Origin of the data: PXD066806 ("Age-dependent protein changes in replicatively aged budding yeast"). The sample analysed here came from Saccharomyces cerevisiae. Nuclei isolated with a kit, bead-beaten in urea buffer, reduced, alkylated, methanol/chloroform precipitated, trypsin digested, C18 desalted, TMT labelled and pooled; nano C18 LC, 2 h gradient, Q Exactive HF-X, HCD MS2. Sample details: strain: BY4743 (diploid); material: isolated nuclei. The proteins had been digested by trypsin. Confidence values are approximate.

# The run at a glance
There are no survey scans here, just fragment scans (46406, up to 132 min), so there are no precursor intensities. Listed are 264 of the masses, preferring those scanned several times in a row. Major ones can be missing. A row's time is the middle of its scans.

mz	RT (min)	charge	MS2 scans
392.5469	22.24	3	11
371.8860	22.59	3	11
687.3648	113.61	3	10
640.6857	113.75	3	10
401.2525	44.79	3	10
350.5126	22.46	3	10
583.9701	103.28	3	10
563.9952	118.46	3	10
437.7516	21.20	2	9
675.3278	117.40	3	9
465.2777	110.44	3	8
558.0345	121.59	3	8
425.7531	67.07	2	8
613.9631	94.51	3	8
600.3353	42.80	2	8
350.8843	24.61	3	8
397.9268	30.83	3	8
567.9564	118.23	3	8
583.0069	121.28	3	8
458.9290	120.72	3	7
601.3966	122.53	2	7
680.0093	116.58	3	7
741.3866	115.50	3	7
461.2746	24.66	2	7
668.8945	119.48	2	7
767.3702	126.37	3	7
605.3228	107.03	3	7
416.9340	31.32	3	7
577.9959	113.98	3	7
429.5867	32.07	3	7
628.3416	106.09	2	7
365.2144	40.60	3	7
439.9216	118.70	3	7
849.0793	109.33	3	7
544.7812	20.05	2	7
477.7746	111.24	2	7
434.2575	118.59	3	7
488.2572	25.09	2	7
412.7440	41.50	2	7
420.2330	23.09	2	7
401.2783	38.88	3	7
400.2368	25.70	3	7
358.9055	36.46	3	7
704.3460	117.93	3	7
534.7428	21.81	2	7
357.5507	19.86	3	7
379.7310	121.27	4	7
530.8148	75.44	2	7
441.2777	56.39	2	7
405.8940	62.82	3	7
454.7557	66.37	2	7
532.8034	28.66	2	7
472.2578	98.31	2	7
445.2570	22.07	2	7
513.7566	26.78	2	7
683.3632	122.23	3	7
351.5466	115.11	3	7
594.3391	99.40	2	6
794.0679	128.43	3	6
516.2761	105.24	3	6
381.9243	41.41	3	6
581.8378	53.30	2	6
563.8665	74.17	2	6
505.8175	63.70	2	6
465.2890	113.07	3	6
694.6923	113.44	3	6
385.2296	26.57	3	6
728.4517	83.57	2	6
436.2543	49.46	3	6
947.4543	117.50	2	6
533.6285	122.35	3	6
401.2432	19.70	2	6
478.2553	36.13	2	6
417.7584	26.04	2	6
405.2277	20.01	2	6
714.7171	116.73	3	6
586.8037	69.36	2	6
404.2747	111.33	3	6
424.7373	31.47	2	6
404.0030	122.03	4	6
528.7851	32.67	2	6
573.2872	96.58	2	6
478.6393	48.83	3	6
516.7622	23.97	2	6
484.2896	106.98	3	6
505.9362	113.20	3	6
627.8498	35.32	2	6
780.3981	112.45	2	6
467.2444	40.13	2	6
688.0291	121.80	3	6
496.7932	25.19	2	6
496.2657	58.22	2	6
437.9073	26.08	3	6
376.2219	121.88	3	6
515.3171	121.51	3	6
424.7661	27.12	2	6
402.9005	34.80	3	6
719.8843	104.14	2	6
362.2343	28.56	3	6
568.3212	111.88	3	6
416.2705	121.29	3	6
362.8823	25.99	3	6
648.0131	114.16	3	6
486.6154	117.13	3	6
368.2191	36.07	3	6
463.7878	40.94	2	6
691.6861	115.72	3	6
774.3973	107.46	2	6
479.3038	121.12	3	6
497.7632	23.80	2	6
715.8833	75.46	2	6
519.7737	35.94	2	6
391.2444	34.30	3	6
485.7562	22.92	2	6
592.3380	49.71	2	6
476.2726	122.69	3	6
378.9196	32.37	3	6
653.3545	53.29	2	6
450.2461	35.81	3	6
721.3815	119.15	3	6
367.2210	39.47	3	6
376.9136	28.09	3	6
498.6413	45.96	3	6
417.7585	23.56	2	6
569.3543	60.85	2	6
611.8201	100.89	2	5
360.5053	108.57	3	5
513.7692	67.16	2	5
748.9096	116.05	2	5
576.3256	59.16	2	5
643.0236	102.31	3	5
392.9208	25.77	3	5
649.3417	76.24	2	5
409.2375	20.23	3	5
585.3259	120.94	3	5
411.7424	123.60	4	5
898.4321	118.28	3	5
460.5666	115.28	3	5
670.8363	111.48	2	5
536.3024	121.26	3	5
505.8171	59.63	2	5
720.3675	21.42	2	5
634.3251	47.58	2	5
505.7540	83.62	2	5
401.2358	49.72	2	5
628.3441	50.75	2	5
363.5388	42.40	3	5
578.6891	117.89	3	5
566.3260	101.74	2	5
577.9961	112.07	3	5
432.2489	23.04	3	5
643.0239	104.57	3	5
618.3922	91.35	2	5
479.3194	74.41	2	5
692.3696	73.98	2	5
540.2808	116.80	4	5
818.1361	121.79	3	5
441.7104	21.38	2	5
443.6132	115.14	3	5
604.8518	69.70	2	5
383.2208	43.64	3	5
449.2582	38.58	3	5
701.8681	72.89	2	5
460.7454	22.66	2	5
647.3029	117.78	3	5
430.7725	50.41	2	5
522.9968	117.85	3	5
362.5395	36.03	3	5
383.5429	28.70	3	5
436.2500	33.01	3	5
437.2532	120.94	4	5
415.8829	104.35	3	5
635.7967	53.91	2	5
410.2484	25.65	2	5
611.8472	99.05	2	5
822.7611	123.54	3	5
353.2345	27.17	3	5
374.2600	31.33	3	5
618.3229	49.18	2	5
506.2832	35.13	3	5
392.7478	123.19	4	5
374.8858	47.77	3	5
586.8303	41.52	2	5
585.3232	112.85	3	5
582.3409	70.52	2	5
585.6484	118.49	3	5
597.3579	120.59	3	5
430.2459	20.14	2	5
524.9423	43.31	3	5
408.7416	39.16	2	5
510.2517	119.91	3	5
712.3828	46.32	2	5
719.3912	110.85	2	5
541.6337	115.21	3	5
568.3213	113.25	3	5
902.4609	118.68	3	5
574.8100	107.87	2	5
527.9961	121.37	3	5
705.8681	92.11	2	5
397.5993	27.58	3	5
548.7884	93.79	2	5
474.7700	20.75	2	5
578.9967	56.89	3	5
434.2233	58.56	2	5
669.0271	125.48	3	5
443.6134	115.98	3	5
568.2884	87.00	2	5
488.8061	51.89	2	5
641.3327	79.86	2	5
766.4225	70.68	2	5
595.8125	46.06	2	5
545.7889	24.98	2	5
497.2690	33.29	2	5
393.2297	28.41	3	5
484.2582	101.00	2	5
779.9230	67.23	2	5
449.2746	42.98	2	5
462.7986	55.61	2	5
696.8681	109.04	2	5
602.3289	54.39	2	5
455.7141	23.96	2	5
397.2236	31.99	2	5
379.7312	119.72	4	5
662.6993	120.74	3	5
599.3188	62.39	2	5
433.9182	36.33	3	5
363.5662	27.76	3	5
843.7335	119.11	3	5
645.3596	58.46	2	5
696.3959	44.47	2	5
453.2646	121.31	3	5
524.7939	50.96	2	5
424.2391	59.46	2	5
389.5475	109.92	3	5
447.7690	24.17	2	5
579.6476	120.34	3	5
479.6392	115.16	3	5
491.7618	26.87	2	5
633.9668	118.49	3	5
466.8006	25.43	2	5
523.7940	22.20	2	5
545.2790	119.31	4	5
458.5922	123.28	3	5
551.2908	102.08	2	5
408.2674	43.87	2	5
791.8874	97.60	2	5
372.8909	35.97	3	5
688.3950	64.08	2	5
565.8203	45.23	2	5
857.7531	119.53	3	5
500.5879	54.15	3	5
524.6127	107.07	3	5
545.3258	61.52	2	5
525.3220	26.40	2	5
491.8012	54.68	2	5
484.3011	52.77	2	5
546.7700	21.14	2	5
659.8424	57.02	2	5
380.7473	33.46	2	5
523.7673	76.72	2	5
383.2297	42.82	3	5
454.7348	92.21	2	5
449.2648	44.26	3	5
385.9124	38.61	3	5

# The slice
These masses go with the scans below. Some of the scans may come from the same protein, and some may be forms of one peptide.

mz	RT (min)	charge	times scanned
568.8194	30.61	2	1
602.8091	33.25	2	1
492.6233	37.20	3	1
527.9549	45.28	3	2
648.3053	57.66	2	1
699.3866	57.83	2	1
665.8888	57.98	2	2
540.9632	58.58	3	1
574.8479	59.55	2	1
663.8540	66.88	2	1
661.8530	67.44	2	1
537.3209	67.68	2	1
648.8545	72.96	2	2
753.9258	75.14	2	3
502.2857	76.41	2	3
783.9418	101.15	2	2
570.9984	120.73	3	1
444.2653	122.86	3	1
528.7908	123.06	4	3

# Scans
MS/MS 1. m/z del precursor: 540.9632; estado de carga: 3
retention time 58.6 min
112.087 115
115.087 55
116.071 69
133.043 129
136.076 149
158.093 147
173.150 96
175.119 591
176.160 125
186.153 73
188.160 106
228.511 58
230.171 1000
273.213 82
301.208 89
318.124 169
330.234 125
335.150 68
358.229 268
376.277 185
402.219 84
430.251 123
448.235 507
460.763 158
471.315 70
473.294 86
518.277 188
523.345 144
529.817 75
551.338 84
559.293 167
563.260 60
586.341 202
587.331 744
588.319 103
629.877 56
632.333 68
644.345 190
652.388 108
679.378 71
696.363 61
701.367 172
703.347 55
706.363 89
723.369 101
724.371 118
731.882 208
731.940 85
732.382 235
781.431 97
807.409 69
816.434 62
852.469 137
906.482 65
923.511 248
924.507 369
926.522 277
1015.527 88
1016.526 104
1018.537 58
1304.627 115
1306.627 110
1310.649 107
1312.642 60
Interpreted peaks:
y1 +R 175.119
y2 +C[+57.0215] 335.150
y3 +I 448.235
y4 +D 563.260
y5++ +K[+229.1629] 460.763
y6++ +D 518.277
y8++ +LD 632.333
b1 +[+229.1629]-Q 358.229
b2 +L 471.315
b3 +D 586.341
b4 +D 701.367
b5++ +K[+229.1629] 529.817
b6++ +D 587.331
y1-NH3 158.093
y2-NH3 318.124
a1 330.234
internal DDK[+229.1629] 588.319
internal DDK[+229.1629]D 703.347
imm R-NH3 112.087
imm C(cam) 133.043
cleaved tag 230.171
Possible peptides:
1. [+229.1629]-QLDDK[+229.1629]DIC[+57.0215]R (confidence 0.99)

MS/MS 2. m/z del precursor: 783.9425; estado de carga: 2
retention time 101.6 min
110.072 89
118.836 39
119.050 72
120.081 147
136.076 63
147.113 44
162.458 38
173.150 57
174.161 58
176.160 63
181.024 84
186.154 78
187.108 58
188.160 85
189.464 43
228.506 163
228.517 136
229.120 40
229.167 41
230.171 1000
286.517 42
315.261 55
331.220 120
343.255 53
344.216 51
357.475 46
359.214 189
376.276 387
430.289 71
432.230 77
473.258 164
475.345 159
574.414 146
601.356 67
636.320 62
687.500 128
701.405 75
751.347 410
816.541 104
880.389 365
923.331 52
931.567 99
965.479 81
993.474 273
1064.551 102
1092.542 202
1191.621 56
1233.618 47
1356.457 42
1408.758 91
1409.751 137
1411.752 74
Interpreted peaks:
y1 +K[+229.1629] 376.276
y2 +V 475.345
y3 +V 574.414
y4 +L 687.500
y5 +E 816.541
y6 +D 931.567
b1 +[+229.1629]-E 359.214
b2 +N 473.258
b3 +Y 636.320
b4 +D 751.347
b5 +E 880.389
b6 +L 993.474
b7 +V 1092.542
b8 +V 1191.621
a1 331.220
a6 965.479
a7 1064.551
imm Y 136.076
cleaved tag 230.171
Possible peptides:
1. [+229.1629]-ENYDELVVK[+229.1629] (confidence 0.99)

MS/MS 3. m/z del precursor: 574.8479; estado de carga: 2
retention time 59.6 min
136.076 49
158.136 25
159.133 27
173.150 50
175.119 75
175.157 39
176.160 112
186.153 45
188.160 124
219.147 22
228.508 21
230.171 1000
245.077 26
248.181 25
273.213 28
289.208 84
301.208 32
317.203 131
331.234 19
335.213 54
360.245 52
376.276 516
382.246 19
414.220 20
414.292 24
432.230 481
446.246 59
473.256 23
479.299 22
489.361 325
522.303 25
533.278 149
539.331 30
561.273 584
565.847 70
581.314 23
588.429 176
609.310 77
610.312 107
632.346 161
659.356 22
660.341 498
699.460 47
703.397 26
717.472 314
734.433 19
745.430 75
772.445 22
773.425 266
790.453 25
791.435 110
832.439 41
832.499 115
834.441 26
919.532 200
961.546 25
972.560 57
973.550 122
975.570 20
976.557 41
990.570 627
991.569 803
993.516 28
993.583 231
Interpreted peaks: -
Possible peptides: no confident match

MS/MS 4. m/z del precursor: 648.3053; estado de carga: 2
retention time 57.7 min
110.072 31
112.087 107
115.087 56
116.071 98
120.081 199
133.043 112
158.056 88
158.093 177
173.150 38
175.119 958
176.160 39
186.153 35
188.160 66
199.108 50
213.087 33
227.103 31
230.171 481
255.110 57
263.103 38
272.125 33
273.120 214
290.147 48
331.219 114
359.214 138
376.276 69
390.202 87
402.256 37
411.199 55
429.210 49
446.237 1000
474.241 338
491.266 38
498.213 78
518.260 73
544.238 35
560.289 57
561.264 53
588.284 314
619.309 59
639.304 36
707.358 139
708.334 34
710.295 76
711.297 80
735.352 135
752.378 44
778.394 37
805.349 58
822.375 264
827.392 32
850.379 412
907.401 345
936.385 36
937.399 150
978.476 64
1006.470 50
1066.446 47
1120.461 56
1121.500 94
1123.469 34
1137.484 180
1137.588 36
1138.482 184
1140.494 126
Interpreted peaks:
y1 +R 175.119
y2 +D 290.147
y4 +GV 446.237
y5 +D 561.264
y6 +F 708.334
y7 +N 822.375
y8 +D 937.399
b1 +[+229.1629]-E 359.214
b2 +D 474.241
b3 +N 588.284
b4 +F 735.352
b5 +D 850.379
b6 +G 907.401
b7 +V 1006.470
b8 +D 1121.500
y1-NH3 158.093
y2-NH3 273.120
y4-NH3 429.210
y5-NH3 544.238
y7-NH3 805.349
a1 331.219
a3 560.289
a4 707.358
a7 978.476
parent-H2O++ 639.304
internal FD 263.103
internal DGV 272.125
imm R-NH3 112.087
imm F 120.081
cleaved tag 230.171
Possible peptides:
1. [+229.1629]-EDNFDGVDR (confidence 0.99)

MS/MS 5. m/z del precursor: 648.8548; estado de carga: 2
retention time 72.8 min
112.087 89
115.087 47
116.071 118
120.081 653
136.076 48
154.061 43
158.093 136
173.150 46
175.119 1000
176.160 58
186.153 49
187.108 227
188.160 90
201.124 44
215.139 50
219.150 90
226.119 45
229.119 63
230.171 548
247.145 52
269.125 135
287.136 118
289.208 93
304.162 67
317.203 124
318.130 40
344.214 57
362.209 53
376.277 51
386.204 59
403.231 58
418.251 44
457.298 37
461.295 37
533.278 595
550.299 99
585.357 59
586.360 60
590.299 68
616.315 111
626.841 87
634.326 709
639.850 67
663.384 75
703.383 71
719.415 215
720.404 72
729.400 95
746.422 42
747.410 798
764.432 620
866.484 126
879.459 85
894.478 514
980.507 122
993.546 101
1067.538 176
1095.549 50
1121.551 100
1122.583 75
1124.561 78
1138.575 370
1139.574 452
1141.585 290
Interpreted peaks:
y1 +R 175.119
y2 +E 304.162
y3 +V 403.231
y4 +F 550.299
y5 +I 663.384
y6 +T 764.432
y7 +D 879.459
y8 +T 980.507
b1 +[+229.1629]-S 317.203
b2 +T 418.251
b3 +D 533.278
b4 +T 634.326
b5 +I 747.410
b6 +F 894.478
b7 +V 993.546
b8 +E 1122.583
y1-NH3 158.093
y2-NH3 287.136
y3-NH3 386.204
y6-H2O 746.422
b4-H2O 616.315
b5-H2O 729.400
a1 289.208
a5 719.415
a6 866.484
parent-H2O++ 639.850
internal VE-CO 201.124
internal TI 215.139
internal FV-CO 219.150
internal VE 229.119
internal FV 247.145
internal TDT 318.130
internal TIF 362.209
imm R-NH3 112.087
imm F 120.081
cleaved tag 230.171
Possible peptides:
1. [+229.1629]-STDTIFVER (confidence 0.99)

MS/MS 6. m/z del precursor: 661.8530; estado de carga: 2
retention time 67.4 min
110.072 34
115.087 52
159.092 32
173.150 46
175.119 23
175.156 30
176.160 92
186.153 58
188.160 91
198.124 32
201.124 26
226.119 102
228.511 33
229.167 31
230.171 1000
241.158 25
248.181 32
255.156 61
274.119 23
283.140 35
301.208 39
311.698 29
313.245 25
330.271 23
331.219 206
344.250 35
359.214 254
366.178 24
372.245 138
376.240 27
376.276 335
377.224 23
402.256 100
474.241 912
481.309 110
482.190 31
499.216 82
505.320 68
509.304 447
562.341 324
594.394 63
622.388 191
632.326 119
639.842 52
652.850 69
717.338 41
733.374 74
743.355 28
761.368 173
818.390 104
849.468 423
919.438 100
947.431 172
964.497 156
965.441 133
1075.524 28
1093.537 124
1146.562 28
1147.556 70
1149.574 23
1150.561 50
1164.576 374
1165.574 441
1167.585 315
Interpreted peaks:
y1 +K[+229.1629] 376.276
y2 +E 505.320
y3 +G 562.341
y5 +WT 849.468
y6 +D 964.497
b1 +[+229.1629]-E 359.214
b2 +D 474.241
b4 +WT 761.368
b5 +G 818.390
b6 +E 947.431
b4-H2O 743.355
a1 331.219
a3 632.326
a4 733.374
a6 919.438
parent-H2O++ 652.850
imm W 159.092
cleaved tag 230.171
Possible peptides:
1. [+229.1629]-EDWTGEK[+229.1629] (confidence 0.85)
2. something unlisted (confidence 0.15)

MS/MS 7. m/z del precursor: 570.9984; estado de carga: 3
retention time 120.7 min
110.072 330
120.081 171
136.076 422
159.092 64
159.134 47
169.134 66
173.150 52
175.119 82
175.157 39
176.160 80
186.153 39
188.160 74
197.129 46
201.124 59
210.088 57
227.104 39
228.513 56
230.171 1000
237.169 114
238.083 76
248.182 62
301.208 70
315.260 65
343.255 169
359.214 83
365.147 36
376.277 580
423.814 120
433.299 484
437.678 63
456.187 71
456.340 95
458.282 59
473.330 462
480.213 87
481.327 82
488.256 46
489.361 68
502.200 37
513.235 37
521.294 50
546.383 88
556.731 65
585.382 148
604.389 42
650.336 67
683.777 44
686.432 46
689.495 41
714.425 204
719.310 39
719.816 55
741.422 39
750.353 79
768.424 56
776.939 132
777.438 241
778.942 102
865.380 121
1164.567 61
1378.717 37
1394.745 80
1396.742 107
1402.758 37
Interpreted peaks:
y1 +K[+229.1629] 376.277
y2 +L 489.361
y3++ +K[+229.1629] 423.814
y4++ +D 481.327
b1 +[+229.1629]-E 359.214
b2 +E 488.256
b4 +FD 750.353
b5 +D 865.380
imm F 120.081
cleaved tag 230.171
Possible peptides:
1. [+229.1629]-EEFDDK[+229.1629]LK[+229.1629] (confidence 0.99)

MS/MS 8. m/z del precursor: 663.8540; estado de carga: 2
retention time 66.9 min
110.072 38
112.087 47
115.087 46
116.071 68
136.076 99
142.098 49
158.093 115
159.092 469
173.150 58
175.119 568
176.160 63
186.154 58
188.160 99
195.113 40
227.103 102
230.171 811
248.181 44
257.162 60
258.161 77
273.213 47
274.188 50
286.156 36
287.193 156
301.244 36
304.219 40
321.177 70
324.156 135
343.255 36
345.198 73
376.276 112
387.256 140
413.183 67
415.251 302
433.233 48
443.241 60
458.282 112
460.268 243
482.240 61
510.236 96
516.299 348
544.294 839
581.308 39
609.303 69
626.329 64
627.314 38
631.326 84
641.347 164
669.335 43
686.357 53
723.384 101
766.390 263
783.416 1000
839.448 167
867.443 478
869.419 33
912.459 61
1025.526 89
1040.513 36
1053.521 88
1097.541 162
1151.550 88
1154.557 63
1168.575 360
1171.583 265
Interpreted peaks:
y1 +R 175.119
y2 +V 274.188
y3 +W 460.268
y6 +PPE 783.416
y7 +E 912.459
y8 +Q 1040.513
b1 +[+229.1629]-G 287.193
b2 +Q 415.251
b3 +E 544.294
b4 +P 641.347
b6 +PE 867.443
b7 +W 1053.521
y1-NH3 158.093
y2-NH3 257.162
y3-NH3 443.241
y4-H2O++ 286.156
y5-NH3 669.335
y6-NH3 766.390
a2 387.256
a3 516.299
a6 839.448
a7 1025.526
internal PP 195.113
internal EP 227.103
internal EPP 324.156
internal PEW 413.183
internal PPEW 510.236
internal PPEWV 609.303
imm R-NH3 112.087
imm W 159.092
cleaved tag 230.171
Possible peptides:
1. [+229.1629]-GQEPPEWVR (confidence 0.99)

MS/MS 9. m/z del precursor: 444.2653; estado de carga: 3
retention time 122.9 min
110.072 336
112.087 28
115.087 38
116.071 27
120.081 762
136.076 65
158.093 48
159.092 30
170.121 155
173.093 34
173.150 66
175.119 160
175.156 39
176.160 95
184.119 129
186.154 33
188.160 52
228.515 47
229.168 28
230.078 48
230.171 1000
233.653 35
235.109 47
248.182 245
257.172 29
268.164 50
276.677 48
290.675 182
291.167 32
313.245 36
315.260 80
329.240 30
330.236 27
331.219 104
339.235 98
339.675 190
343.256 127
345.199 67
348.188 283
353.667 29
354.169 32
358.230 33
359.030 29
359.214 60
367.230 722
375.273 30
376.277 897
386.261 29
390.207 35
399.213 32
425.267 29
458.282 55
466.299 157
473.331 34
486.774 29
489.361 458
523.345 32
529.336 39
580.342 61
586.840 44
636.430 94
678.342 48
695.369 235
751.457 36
Interpreted peaks:
y1 +K[+229.1629] 376.277
y2 +L 489.361
y3 +F 636.430
y4 +D 751.457
b1 +[+229.1629]-H 367.230
b1++ 184.119
b2 +V 466.299
b2++ 233.653
b3 +N 580.342
b3++ 290.675
b4 +D 695.369
b4++ 348.188
b4-NH3 678.342
b4-NH3++ 339.675
a1 339.235
internal ND 230.078
imm H 110.072
imm F 120.081
cleaved tag 230.171
Possible peptides:
1. [+229.1629]-HVNDFLK[+229.1629] (confidence 0.99)

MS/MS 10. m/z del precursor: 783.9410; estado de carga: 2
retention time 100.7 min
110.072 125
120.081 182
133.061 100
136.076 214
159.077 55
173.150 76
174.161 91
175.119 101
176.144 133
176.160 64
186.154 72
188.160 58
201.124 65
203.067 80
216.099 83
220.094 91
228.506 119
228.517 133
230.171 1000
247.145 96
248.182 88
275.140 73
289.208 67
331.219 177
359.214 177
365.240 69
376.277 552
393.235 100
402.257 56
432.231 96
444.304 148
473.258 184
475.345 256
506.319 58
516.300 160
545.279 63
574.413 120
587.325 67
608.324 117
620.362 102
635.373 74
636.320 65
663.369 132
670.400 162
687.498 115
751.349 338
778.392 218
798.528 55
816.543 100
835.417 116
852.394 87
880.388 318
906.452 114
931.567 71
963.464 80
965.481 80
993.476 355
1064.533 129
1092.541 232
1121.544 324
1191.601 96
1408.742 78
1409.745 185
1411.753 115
Same precursor as scan 2. Shared peaks include scan 2's b7, b8, y1, y2, y3, y4, y5 and y6.
Interpreted peaks:
y1 +K[+229.1629] 376.277
y2 +V 475.345
y3 +V 574.413
y4 +L 687.498
y5 +E 816.543
y6 +D 931.567
b1 +[+229.1629]-E 359.214
b2 +N 473.258
b3 +Y 636.320
b4 +D 751.349
b5 +E 880.388
b6 +L 993.476
b7 +V 1092.541
b8 +V 1191.601
y5-H2O 798.528
a1 331.219
a3 608.324
a5 852.394
a6 965.481
imm Y 136.076
cleaved tag 230.171
Possible peptides:
1. [+229.1629]-ENYDELVVK[+229.1629] (confidence 0.99)

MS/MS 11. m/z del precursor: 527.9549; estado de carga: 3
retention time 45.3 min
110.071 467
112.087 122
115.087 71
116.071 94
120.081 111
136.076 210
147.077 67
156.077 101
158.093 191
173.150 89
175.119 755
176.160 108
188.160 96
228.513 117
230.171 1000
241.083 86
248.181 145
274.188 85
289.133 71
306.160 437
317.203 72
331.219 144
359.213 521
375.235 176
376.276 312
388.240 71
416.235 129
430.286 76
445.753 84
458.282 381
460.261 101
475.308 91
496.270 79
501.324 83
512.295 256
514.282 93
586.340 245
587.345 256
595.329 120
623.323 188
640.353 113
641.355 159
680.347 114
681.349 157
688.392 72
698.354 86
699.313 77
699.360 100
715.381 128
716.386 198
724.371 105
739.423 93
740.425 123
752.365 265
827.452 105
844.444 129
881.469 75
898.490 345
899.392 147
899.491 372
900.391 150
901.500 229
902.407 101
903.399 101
Interpreted peaks:
y1 +R 175.119
y2 +V 274.188
y3 +T 375.235
y4 +H 512.295
y5 +Q 640.353
y6 +V 739.423
b1 +[+229.1629]-E 359.213
b2 +V 458.282
b3 +Q 586.340
b4 +E 715.381
y1-NH3 158.093
y5-NH3 623.323
b4-NH3 698.354
a1 331.219
a2 430.286
imm H 110.071
imm R-NH3 112.087
cleaved tag 230.171
Possible peptides:
1. [+229.1629]-EVQEQVQHTVR (confidence 0.99)

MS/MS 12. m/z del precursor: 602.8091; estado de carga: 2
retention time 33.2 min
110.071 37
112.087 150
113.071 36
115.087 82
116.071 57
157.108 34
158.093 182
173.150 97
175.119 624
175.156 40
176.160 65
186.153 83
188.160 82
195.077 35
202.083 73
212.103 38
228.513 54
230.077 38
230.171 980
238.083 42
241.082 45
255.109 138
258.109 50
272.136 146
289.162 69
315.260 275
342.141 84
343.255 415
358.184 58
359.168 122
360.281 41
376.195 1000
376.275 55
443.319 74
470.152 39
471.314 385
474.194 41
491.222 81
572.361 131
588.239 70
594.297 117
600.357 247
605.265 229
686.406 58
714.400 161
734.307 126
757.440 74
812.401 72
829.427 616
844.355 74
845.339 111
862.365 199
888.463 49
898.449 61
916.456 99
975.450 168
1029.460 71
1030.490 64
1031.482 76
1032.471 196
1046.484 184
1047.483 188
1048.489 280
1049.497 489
Interpreted peaks:
y1 +R 175.119
y2 +N 289.162
y3 +S 376.195
y4 +D 491.222
y5 +N 605.265
y6 +E 734.307
y7 +Q 862.365
b1 +[+229.1629]-L 343.255
b2 +Q 471.314
b3 +E 600.357
b4 +N 714.400
b5 +D 829.427
b6 +S 916.456
y1-H2O 157.108
y1-NH3 158.093
y2-NH3 272.136
y3-H2O 358.184
y3-NH3 359.168
y4-NH3 474.194
y5-NH3 588.239
y7-H2O 844.355
y7-NH3 845.339
b5-NH3 812.401
b6-H2O 898.449
a1 315.260
a2 443.319
a3 572.361
a4 686.406
a6 888.463
parent-NH3++ 594.297
internal SN 202.083
internal ND 230.077
internal QE 258.109
imm R-NH3 112.087
cleaved tag 230.171
Possible peptides:
1. [+229.1629]-LQENDSNR (confidence 0.99)

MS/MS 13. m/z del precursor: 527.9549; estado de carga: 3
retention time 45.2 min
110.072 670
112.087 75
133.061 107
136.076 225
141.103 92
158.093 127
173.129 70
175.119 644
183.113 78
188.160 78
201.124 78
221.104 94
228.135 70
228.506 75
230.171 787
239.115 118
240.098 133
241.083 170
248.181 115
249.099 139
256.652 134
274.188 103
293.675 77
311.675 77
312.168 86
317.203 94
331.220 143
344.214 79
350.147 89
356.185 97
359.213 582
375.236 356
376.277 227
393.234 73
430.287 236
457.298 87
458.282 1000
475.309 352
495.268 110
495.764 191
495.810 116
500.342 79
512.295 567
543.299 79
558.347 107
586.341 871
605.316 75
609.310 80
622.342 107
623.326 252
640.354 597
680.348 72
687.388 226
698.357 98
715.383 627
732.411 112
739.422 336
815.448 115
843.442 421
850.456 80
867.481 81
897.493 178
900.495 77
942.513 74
The same precursor as scan 11 and at about the same time. Recurring here: that scan's b3, b4, y1, y2, y3, y4, y5 and y6.
Interpreted peaks:
y1 +R 175.119
y2 +V 274.188
y3 +T 375.236
y4 +H 512.295
y4++ 256.652
y5 +Q 640.354
y6 +V 739.422
y7 +Q 867.481
b1 +[+229.1629]-E 359.213
b2 +V 458.282
b3 +Q 586.341
b4 +E 715.383
b5 +Q 843.442
b6 +V 942.513
y1-NH3 158.093
y4-NH3 495.268
y5-H2O 622.342
y5-NH3 623.326
y5-H2O++ 311.675
y5-NH3++ 312.168
y7-NH3 850.456
b4-NH3 698.357
a1 331.220
a2 430.287
a3 558.347
a4 687.388
a5 815.448
internal TV-CO 173.129
internal TV-H2O 183.113
internal TV 201.124
internal HT-H2O 221.104
internal VQ 228.135
internal HT 239.115
imm H 110.072
imm R-NH3 112.087
cleaved tag 230.171
Possible peptides:
1. [+229.1629]-EVQEQVQHTVR (confidence 0.99)

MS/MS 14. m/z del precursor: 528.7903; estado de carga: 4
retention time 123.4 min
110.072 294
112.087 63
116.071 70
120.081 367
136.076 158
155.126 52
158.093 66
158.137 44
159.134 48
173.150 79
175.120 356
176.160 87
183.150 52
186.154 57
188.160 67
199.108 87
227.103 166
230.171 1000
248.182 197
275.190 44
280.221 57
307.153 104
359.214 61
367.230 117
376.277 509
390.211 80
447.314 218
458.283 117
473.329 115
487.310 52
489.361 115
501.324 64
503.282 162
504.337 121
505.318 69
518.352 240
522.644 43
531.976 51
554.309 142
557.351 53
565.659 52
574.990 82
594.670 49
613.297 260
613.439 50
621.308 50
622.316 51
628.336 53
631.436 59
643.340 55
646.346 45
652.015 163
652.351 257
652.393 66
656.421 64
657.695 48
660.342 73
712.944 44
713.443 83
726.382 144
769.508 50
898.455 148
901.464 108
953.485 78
Interpreted peaks:
y1 +R 175.120
y3 +SQ 390.211
y6++ +EK[+229.1629]E 503.282
b5++ 554.309
b7+++ +EK[+229.1629] 531.976
b8+++ +E 574.990
y1-NH3 158.093
imm R-NH3 112.087
imm F 120.081
cleaved tag 230.171
Possible peptides:
1. [+229.1629]-FK[+229.1629]EEDEK[+229.1629]ESQR (confidence 0.90)

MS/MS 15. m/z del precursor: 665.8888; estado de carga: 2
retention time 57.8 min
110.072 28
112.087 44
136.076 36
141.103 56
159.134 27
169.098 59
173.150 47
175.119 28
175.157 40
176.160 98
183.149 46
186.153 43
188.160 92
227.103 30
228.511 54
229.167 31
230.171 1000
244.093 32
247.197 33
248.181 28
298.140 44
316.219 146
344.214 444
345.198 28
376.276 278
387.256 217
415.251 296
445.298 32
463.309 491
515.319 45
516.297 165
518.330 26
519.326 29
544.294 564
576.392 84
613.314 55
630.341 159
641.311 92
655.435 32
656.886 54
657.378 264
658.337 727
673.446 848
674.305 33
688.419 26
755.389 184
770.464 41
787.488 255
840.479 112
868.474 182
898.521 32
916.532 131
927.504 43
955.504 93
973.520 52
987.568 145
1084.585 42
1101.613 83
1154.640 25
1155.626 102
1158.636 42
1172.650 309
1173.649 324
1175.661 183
Interpreted peaks:
y1 +K[+229.1629] 376.276
y2 +S 463.309
y3 +I 576.392
y4 +P 673.446
y5 +N 787.488
y6 +E 916.532
y7 +A 987.568
b1 +[+229.1629]-N 344.214
b2 +A 415.251
b3 +E 544.294
b4 +N 658.337
b5 +P 755.389
b6 +I 868.474
b7 +S 955.504
y2-H2O 445.298
y4-H2O 655.435
y5-NH3 770.464
y6-H2O 898.521
b4-NH3 641.311
a1 316.219
a2 387.256
a3 516.297
a4 630.341
a6 840.479
parent-H2O++ 656.886
parent-NH3++ 657.378
internal EN 244.093
cleaved tag 230.171
Possible peptides:
1. [+229.1629]-NAENPISK[+229.1629] (confidence 0.99)

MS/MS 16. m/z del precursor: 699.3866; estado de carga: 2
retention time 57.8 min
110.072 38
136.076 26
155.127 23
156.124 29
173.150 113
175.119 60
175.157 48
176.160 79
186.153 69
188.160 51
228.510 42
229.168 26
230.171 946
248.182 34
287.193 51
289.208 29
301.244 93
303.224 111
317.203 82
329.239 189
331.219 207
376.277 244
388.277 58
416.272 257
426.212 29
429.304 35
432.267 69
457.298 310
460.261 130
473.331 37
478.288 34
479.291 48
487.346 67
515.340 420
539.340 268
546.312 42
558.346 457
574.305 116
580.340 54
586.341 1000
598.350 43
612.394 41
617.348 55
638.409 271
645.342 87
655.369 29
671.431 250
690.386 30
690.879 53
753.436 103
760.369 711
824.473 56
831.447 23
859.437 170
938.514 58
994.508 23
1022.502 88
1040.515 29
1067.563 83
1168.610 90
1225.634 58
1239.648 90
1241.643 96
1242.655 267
Interpreted peaks:
y1 +K[+229.1629] 376.277
y2 +Y 539.340
y3 +V 638.409
y4 +D 753.436
y5 +A 824.473
y6 +N 938.514
y7 +E 1067.563
b1 +[+229.1629]-T 331.219
b2 +E 460.261
b3 +N 574.305
b4 +A 645.342
b5 +D 760.369
b6 +V 859.437
b7 +Y 1022.502
a1 303.224
a2 432.267
a3 546.312
a4 617.348
a6 831.447
a7 994.508
parent-H2O++ 690.386
parent-NH3++ 690.879
imm Y 136.076
cleaved tag 230.171
Possible peptides:
1. [+229.1629]-TENADVYK[+229.1629] (confidence 0.99)

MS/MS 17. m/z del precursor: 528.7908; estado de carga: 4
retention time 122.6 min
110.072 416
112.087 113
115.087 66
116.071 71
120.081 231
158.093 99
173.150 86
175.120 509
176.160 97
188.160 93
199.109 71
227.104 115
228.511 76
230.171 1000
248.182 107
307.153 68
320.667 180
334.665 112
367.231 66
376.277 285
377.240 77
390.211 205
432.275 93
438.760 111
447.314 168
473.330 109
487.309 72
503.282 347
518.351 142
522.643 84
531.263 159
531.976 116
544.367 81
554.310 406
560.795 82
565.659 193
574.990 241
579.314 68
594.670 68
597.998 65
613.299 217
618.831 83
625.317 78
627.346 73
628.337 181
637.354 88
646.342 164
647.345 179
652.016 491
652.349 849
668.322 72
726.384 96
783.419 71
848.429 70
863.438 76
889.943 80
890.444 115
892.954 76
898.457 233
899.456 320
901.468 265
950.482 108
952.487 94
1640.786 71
The same precursor as scan 14. Recurring here: that scan's b5++, b7+++, b8+++, y1, y3 and y6++.
Interpreted peaks:
y1 +R 175.120
y3 +SQ 390.211
y5++ +K[+229.1629]E 438.760
y6++ +E 503.282
y7++ +D 560.795
y8++ +E 625.317
y10+++ +K[+229.1629]E 579.314
b1 +[+229.1629]-F 377.240
b3++ +K[+229.1629]E 432.275
b5++ +ED 554.310
b6++ +E 618.831
b7+++ +K[+229.1629] 531.976
b8+++ +E 574.990
y1-NH3 158.093
imm R-NH3 112.087
imm F 120.081
cleaved tag 230.171
Possible peptides:
1. [+229.1629]-FK[+229.1629]EEDEK[+229.1629]ESQR (confidence 0.99)

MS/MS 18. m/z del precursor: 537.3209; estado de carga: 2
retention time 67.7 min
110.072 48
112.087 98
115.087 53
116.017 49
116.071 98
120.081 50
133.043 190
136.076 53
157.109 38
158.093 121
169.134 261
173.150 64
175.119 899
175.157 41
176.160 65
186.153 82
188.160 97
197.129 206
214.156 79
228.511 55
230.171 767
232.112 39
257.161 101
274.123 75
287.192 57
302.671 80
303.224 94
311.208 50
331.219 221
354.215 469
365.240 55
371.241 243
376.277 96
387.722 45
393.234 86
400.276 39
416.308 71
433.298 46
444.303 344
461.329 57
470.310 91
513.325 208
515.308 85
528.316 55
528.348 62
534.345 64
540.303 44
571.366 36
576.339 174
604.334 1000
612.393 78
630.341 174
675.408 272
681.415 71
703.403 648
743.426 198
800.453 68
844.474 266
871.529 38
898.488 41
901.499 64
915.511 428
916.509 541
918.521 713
Interpreted peaks:
y1 +R 175.119
y3 +PV 371.241
y4 +V 470.310
y5 +C[+57.0215] 630.341
y6 +I 743.426
b1 +[+229.1629]-T 331.219
b2 +I 444.303
b3 +C[+57.0215] 604.334
b4 +V 703.403
b5 +P 800.453
y1-H2O 157.109
y1-NH3 158.093
y2-NH3 257.161
y3-NH3 354.215
a1 303.224
a2 416.308
a3 576.339
a4 675.408
parent-H2O++ 528.316
internal VP-CO 169.134
internal VP 197.129
internal IC[+57.0215] 274.123
imm R-NH3 112.087
imm C(cam) 133.043
cleaved tag 230.171
Possible peptides:
1. [+229.1629]-TIC[+57.0215]VPVR (confidence 0.99)

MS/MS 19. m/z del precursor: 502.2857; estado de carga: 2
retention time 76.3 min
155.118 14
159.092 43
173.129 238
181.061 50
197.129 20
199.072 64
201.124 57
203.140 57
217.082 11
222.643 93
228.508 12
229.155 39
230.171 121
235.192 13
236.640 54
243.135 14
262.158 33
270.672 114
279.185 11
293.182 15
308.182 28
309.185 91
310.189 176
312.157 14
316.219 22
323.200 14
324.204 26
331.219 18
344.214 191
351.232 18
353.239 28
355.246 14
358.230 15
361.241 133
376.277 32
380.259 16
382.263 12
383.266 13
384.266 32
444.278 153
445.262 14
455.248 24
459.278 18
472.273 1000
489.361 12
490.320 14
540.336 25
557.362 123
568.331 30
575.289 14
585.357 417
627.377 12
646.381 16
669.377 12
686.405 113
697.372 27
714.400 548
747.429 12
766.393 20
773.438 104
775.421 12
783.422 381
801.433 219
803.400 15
Interpreted peaks:
y2 +IA 203.140
b1 +[+229.1629]-N 344.214
b2 +Q 472.273
b3 +L 585.357
b4 +E 714.400
b5 +S 801.433
b2-NH3 455.248
b3-NH3 568.331
b4-NH3 697.372
b5-H2O 783.422
a1 316.219
a2 444.278
a3 557.362
a4 686.405
a5 773.438
internal SI-CO 173.129
internal ES-H2O 199.072
internal SI 201.124
internal ES 217.082
internal LE 243.135
cleaved tag 230.171
Possible peptides:
1. [+229.1629]-NQLESIA (confidence 0.95)

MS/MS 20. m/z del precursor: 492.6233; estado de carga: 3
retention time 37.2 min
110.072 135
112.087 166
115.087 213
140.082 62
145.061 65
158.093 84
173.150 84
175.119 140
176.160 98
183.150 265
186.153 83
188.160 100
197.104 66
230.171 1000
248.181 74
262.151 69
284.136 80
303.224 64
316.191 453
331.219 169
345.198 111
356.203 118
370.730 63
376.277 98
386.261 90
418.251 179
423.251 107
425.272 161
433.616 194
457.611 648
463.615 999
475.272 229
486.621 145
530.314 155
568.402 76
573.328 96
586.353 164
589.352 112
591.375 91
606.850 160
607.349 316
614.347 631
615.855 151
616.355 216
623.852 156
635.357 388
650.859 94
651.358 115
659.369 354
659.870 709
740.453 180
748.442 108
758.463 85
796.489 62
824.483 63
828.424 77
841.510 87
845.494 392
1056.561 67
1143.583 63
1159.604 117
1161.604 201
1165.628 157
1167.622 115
Interpreted peaks:
y4 635.357
y5 +I 748.442
y6 +P 845.494
y6++ 423.251
y9++ +SGR 573.328
b1 +[+229.1629]-T 331.219
b2 +S 418.251
b3 +G 475.272
b4++ +R 316.191
b6 +PI 841.510
b4-NH3 614.347
b5-NH3++ 356.203
b6-NH3 824.483
b7-NH3++ 591.375
a1 303.224
parent-H2O+++ 486.621
internal K[+229.1629]GD 530.314
internal PIK[+229.1629] 568.402
internal PIK[+229.1629]GD 740.453
imm R-NH3 112.087
cleaved tag 230.171
Possible peptides:
1. [+229.1629]-TSGRPIK[+229.1629]GDS (confidence 0.99)

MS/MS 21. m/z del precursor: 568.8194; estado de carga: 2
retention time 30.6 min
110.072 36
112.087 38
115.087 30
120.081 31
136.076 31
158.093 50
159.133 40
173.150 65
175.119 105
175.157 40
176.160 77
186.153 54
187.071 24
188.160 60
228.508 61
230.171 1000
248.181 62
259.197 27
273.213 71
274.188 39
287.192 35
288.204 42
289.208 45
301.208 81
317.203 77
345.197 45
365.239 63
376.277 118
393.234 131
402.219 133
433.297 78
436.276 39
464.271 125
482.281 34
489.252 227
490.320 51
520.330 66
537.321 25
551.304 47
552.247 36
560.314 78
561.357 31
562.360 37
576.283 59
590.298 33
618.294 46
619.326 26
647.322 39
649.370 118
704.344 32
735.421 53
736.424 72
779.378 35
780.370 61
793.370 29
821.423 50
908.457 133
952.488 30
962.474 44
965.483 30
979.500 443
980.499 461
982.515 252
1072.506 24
Interpreted peaks:
y1 +K[+229.1629] 376.277
y2 +G 433.297
y3 +G 490.320
y4 +A 561.357
y6 +SS 735.421
b1 +[+229.1629]-G 287.192
b2 +D 402.219
b3 +S 489.252
b4 +S 576.283
b5 +A 647.322
b6 +G 704.344
a1 259.197
a5 619.326
cleaved tag 230.171
Possible peptides:
1. [+229.1629]-GDSSAGGK[+229.1629] (confidence 0.99)

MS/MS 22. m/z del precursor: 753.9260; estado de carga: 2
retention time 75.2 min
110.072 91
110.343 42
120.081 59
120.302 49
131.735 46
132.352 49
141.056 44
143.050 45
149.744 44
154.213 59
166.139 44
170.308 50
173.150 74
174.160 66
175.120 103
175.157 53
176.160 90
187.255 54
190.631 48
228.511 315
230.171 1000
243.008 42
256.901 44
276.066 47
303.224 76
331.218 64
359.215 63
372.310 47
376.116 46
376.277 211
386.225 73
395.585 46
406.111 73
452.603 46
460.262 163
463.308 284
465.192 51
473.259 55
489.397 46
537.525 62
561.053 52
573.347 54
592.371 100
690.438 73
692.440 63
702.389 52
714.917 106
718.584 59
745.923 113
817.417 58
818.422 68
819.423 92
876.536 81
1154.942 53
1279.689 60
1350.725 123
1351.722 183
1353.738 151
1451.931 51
Interpreted peaks:
y1 +K[+229.1629] 376.277
y2 +S 463.308
y4 +NL 690.438
b1 +[+229.1629]-T 331.218
b2 +E 460.262
b3 +L 573.347
b4 +E 702.389
b5 +D 817.417
a1 303.224
cleaved tag 230.171
Possible peptides:
1. [+229.1629]-TELEDNLSK[+229.1629] (confidence 0.99)

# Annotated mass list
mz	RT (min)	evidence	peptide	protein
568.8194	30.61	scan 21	[+229.1629]-GDSSAGGK[+229.1629]	VTC4
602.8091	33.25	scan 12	[+229.1629]-LQENDSNR	YSC83
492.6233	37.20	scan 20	[+229.1629]-TSGRPIK[+229.1629]GDS	VTC4
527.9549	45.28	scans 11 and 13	[+229.1629]-EVQEQVQHTVR	VTC4
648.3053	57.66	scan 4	[+229.1629]-EDNFDGVDR	VTC4
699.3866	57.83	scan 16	[+229.1629]-TENADVYK[+229.1629]	YSC83
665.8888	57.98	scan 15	[+229.1629]-NAENPISK[+229.1629]	VTC4
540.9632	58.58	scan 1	[+229.1629]-QLDDK[+229.1629]DIC[+57.0215]R	VTC4
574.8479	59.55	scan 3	unassigned	-
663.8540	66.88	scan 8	[+229.1629]-GQEPPEWVR	VTC4
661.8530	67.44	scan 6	[+229.1629]-EDWTGEK[+229.1629]	VTC4
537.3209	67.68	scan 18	[+229.1629]-TIC[+57.0215]VPVR	VTC4
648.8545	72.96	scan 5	[+229.1629]-STDTIFVER	VTC4
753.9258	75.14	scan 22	[+229.1629]-TELEDNLSK[+229.1629]	VTC4
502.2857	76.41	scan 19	[+229.1629]-NQLESIA	SSA1 (or a close relative)
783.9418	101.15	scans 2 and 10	[+229.1629]-ENYDELVVK[+229.1629]	VTC4
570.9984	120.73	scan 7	[+229.1629]-EEFDDK[+229.1629]LK[+229.1629]	SSA1
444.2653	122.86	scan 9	[+229.1629]-HVNDFLK[+229.1629]	VTC4
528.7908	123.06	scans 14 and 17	[+229.1629]-FK[+229.1629]EEDEK[+229.1629]ESQR	SSA1 (or a close relative)

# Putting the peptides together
- Scans 1, 2, 4, 5, 6, 8, 9, 10, 11, 13, 15, 18, 20, 21 and 22: 13 peptides of Vacuolar transporter chaperone complex subunit 4 (VTC4, P47075). These scans cover residues 27-35, 76-86, 158-166, 176-190, 272-280, 285-291, 303-309, 385-393, 411-419, 434-442, 567-574 and 612-618 of its 721 residues.
- Scans 7, 14, 17 and 19: 3 peptides of Heat shock protein SSA1 (SSA1, P10591). These scans cover residues 522-532, 537-543 and 585-592 of its 642 residues. 2 of the peptides could also come from a close relative.
- Scans 12 and 16: 2 peptides of UPF0744 protein YSC83 (YSC83, P32792). These scans cover residues 54-61 and 140-147 of its 385 residues.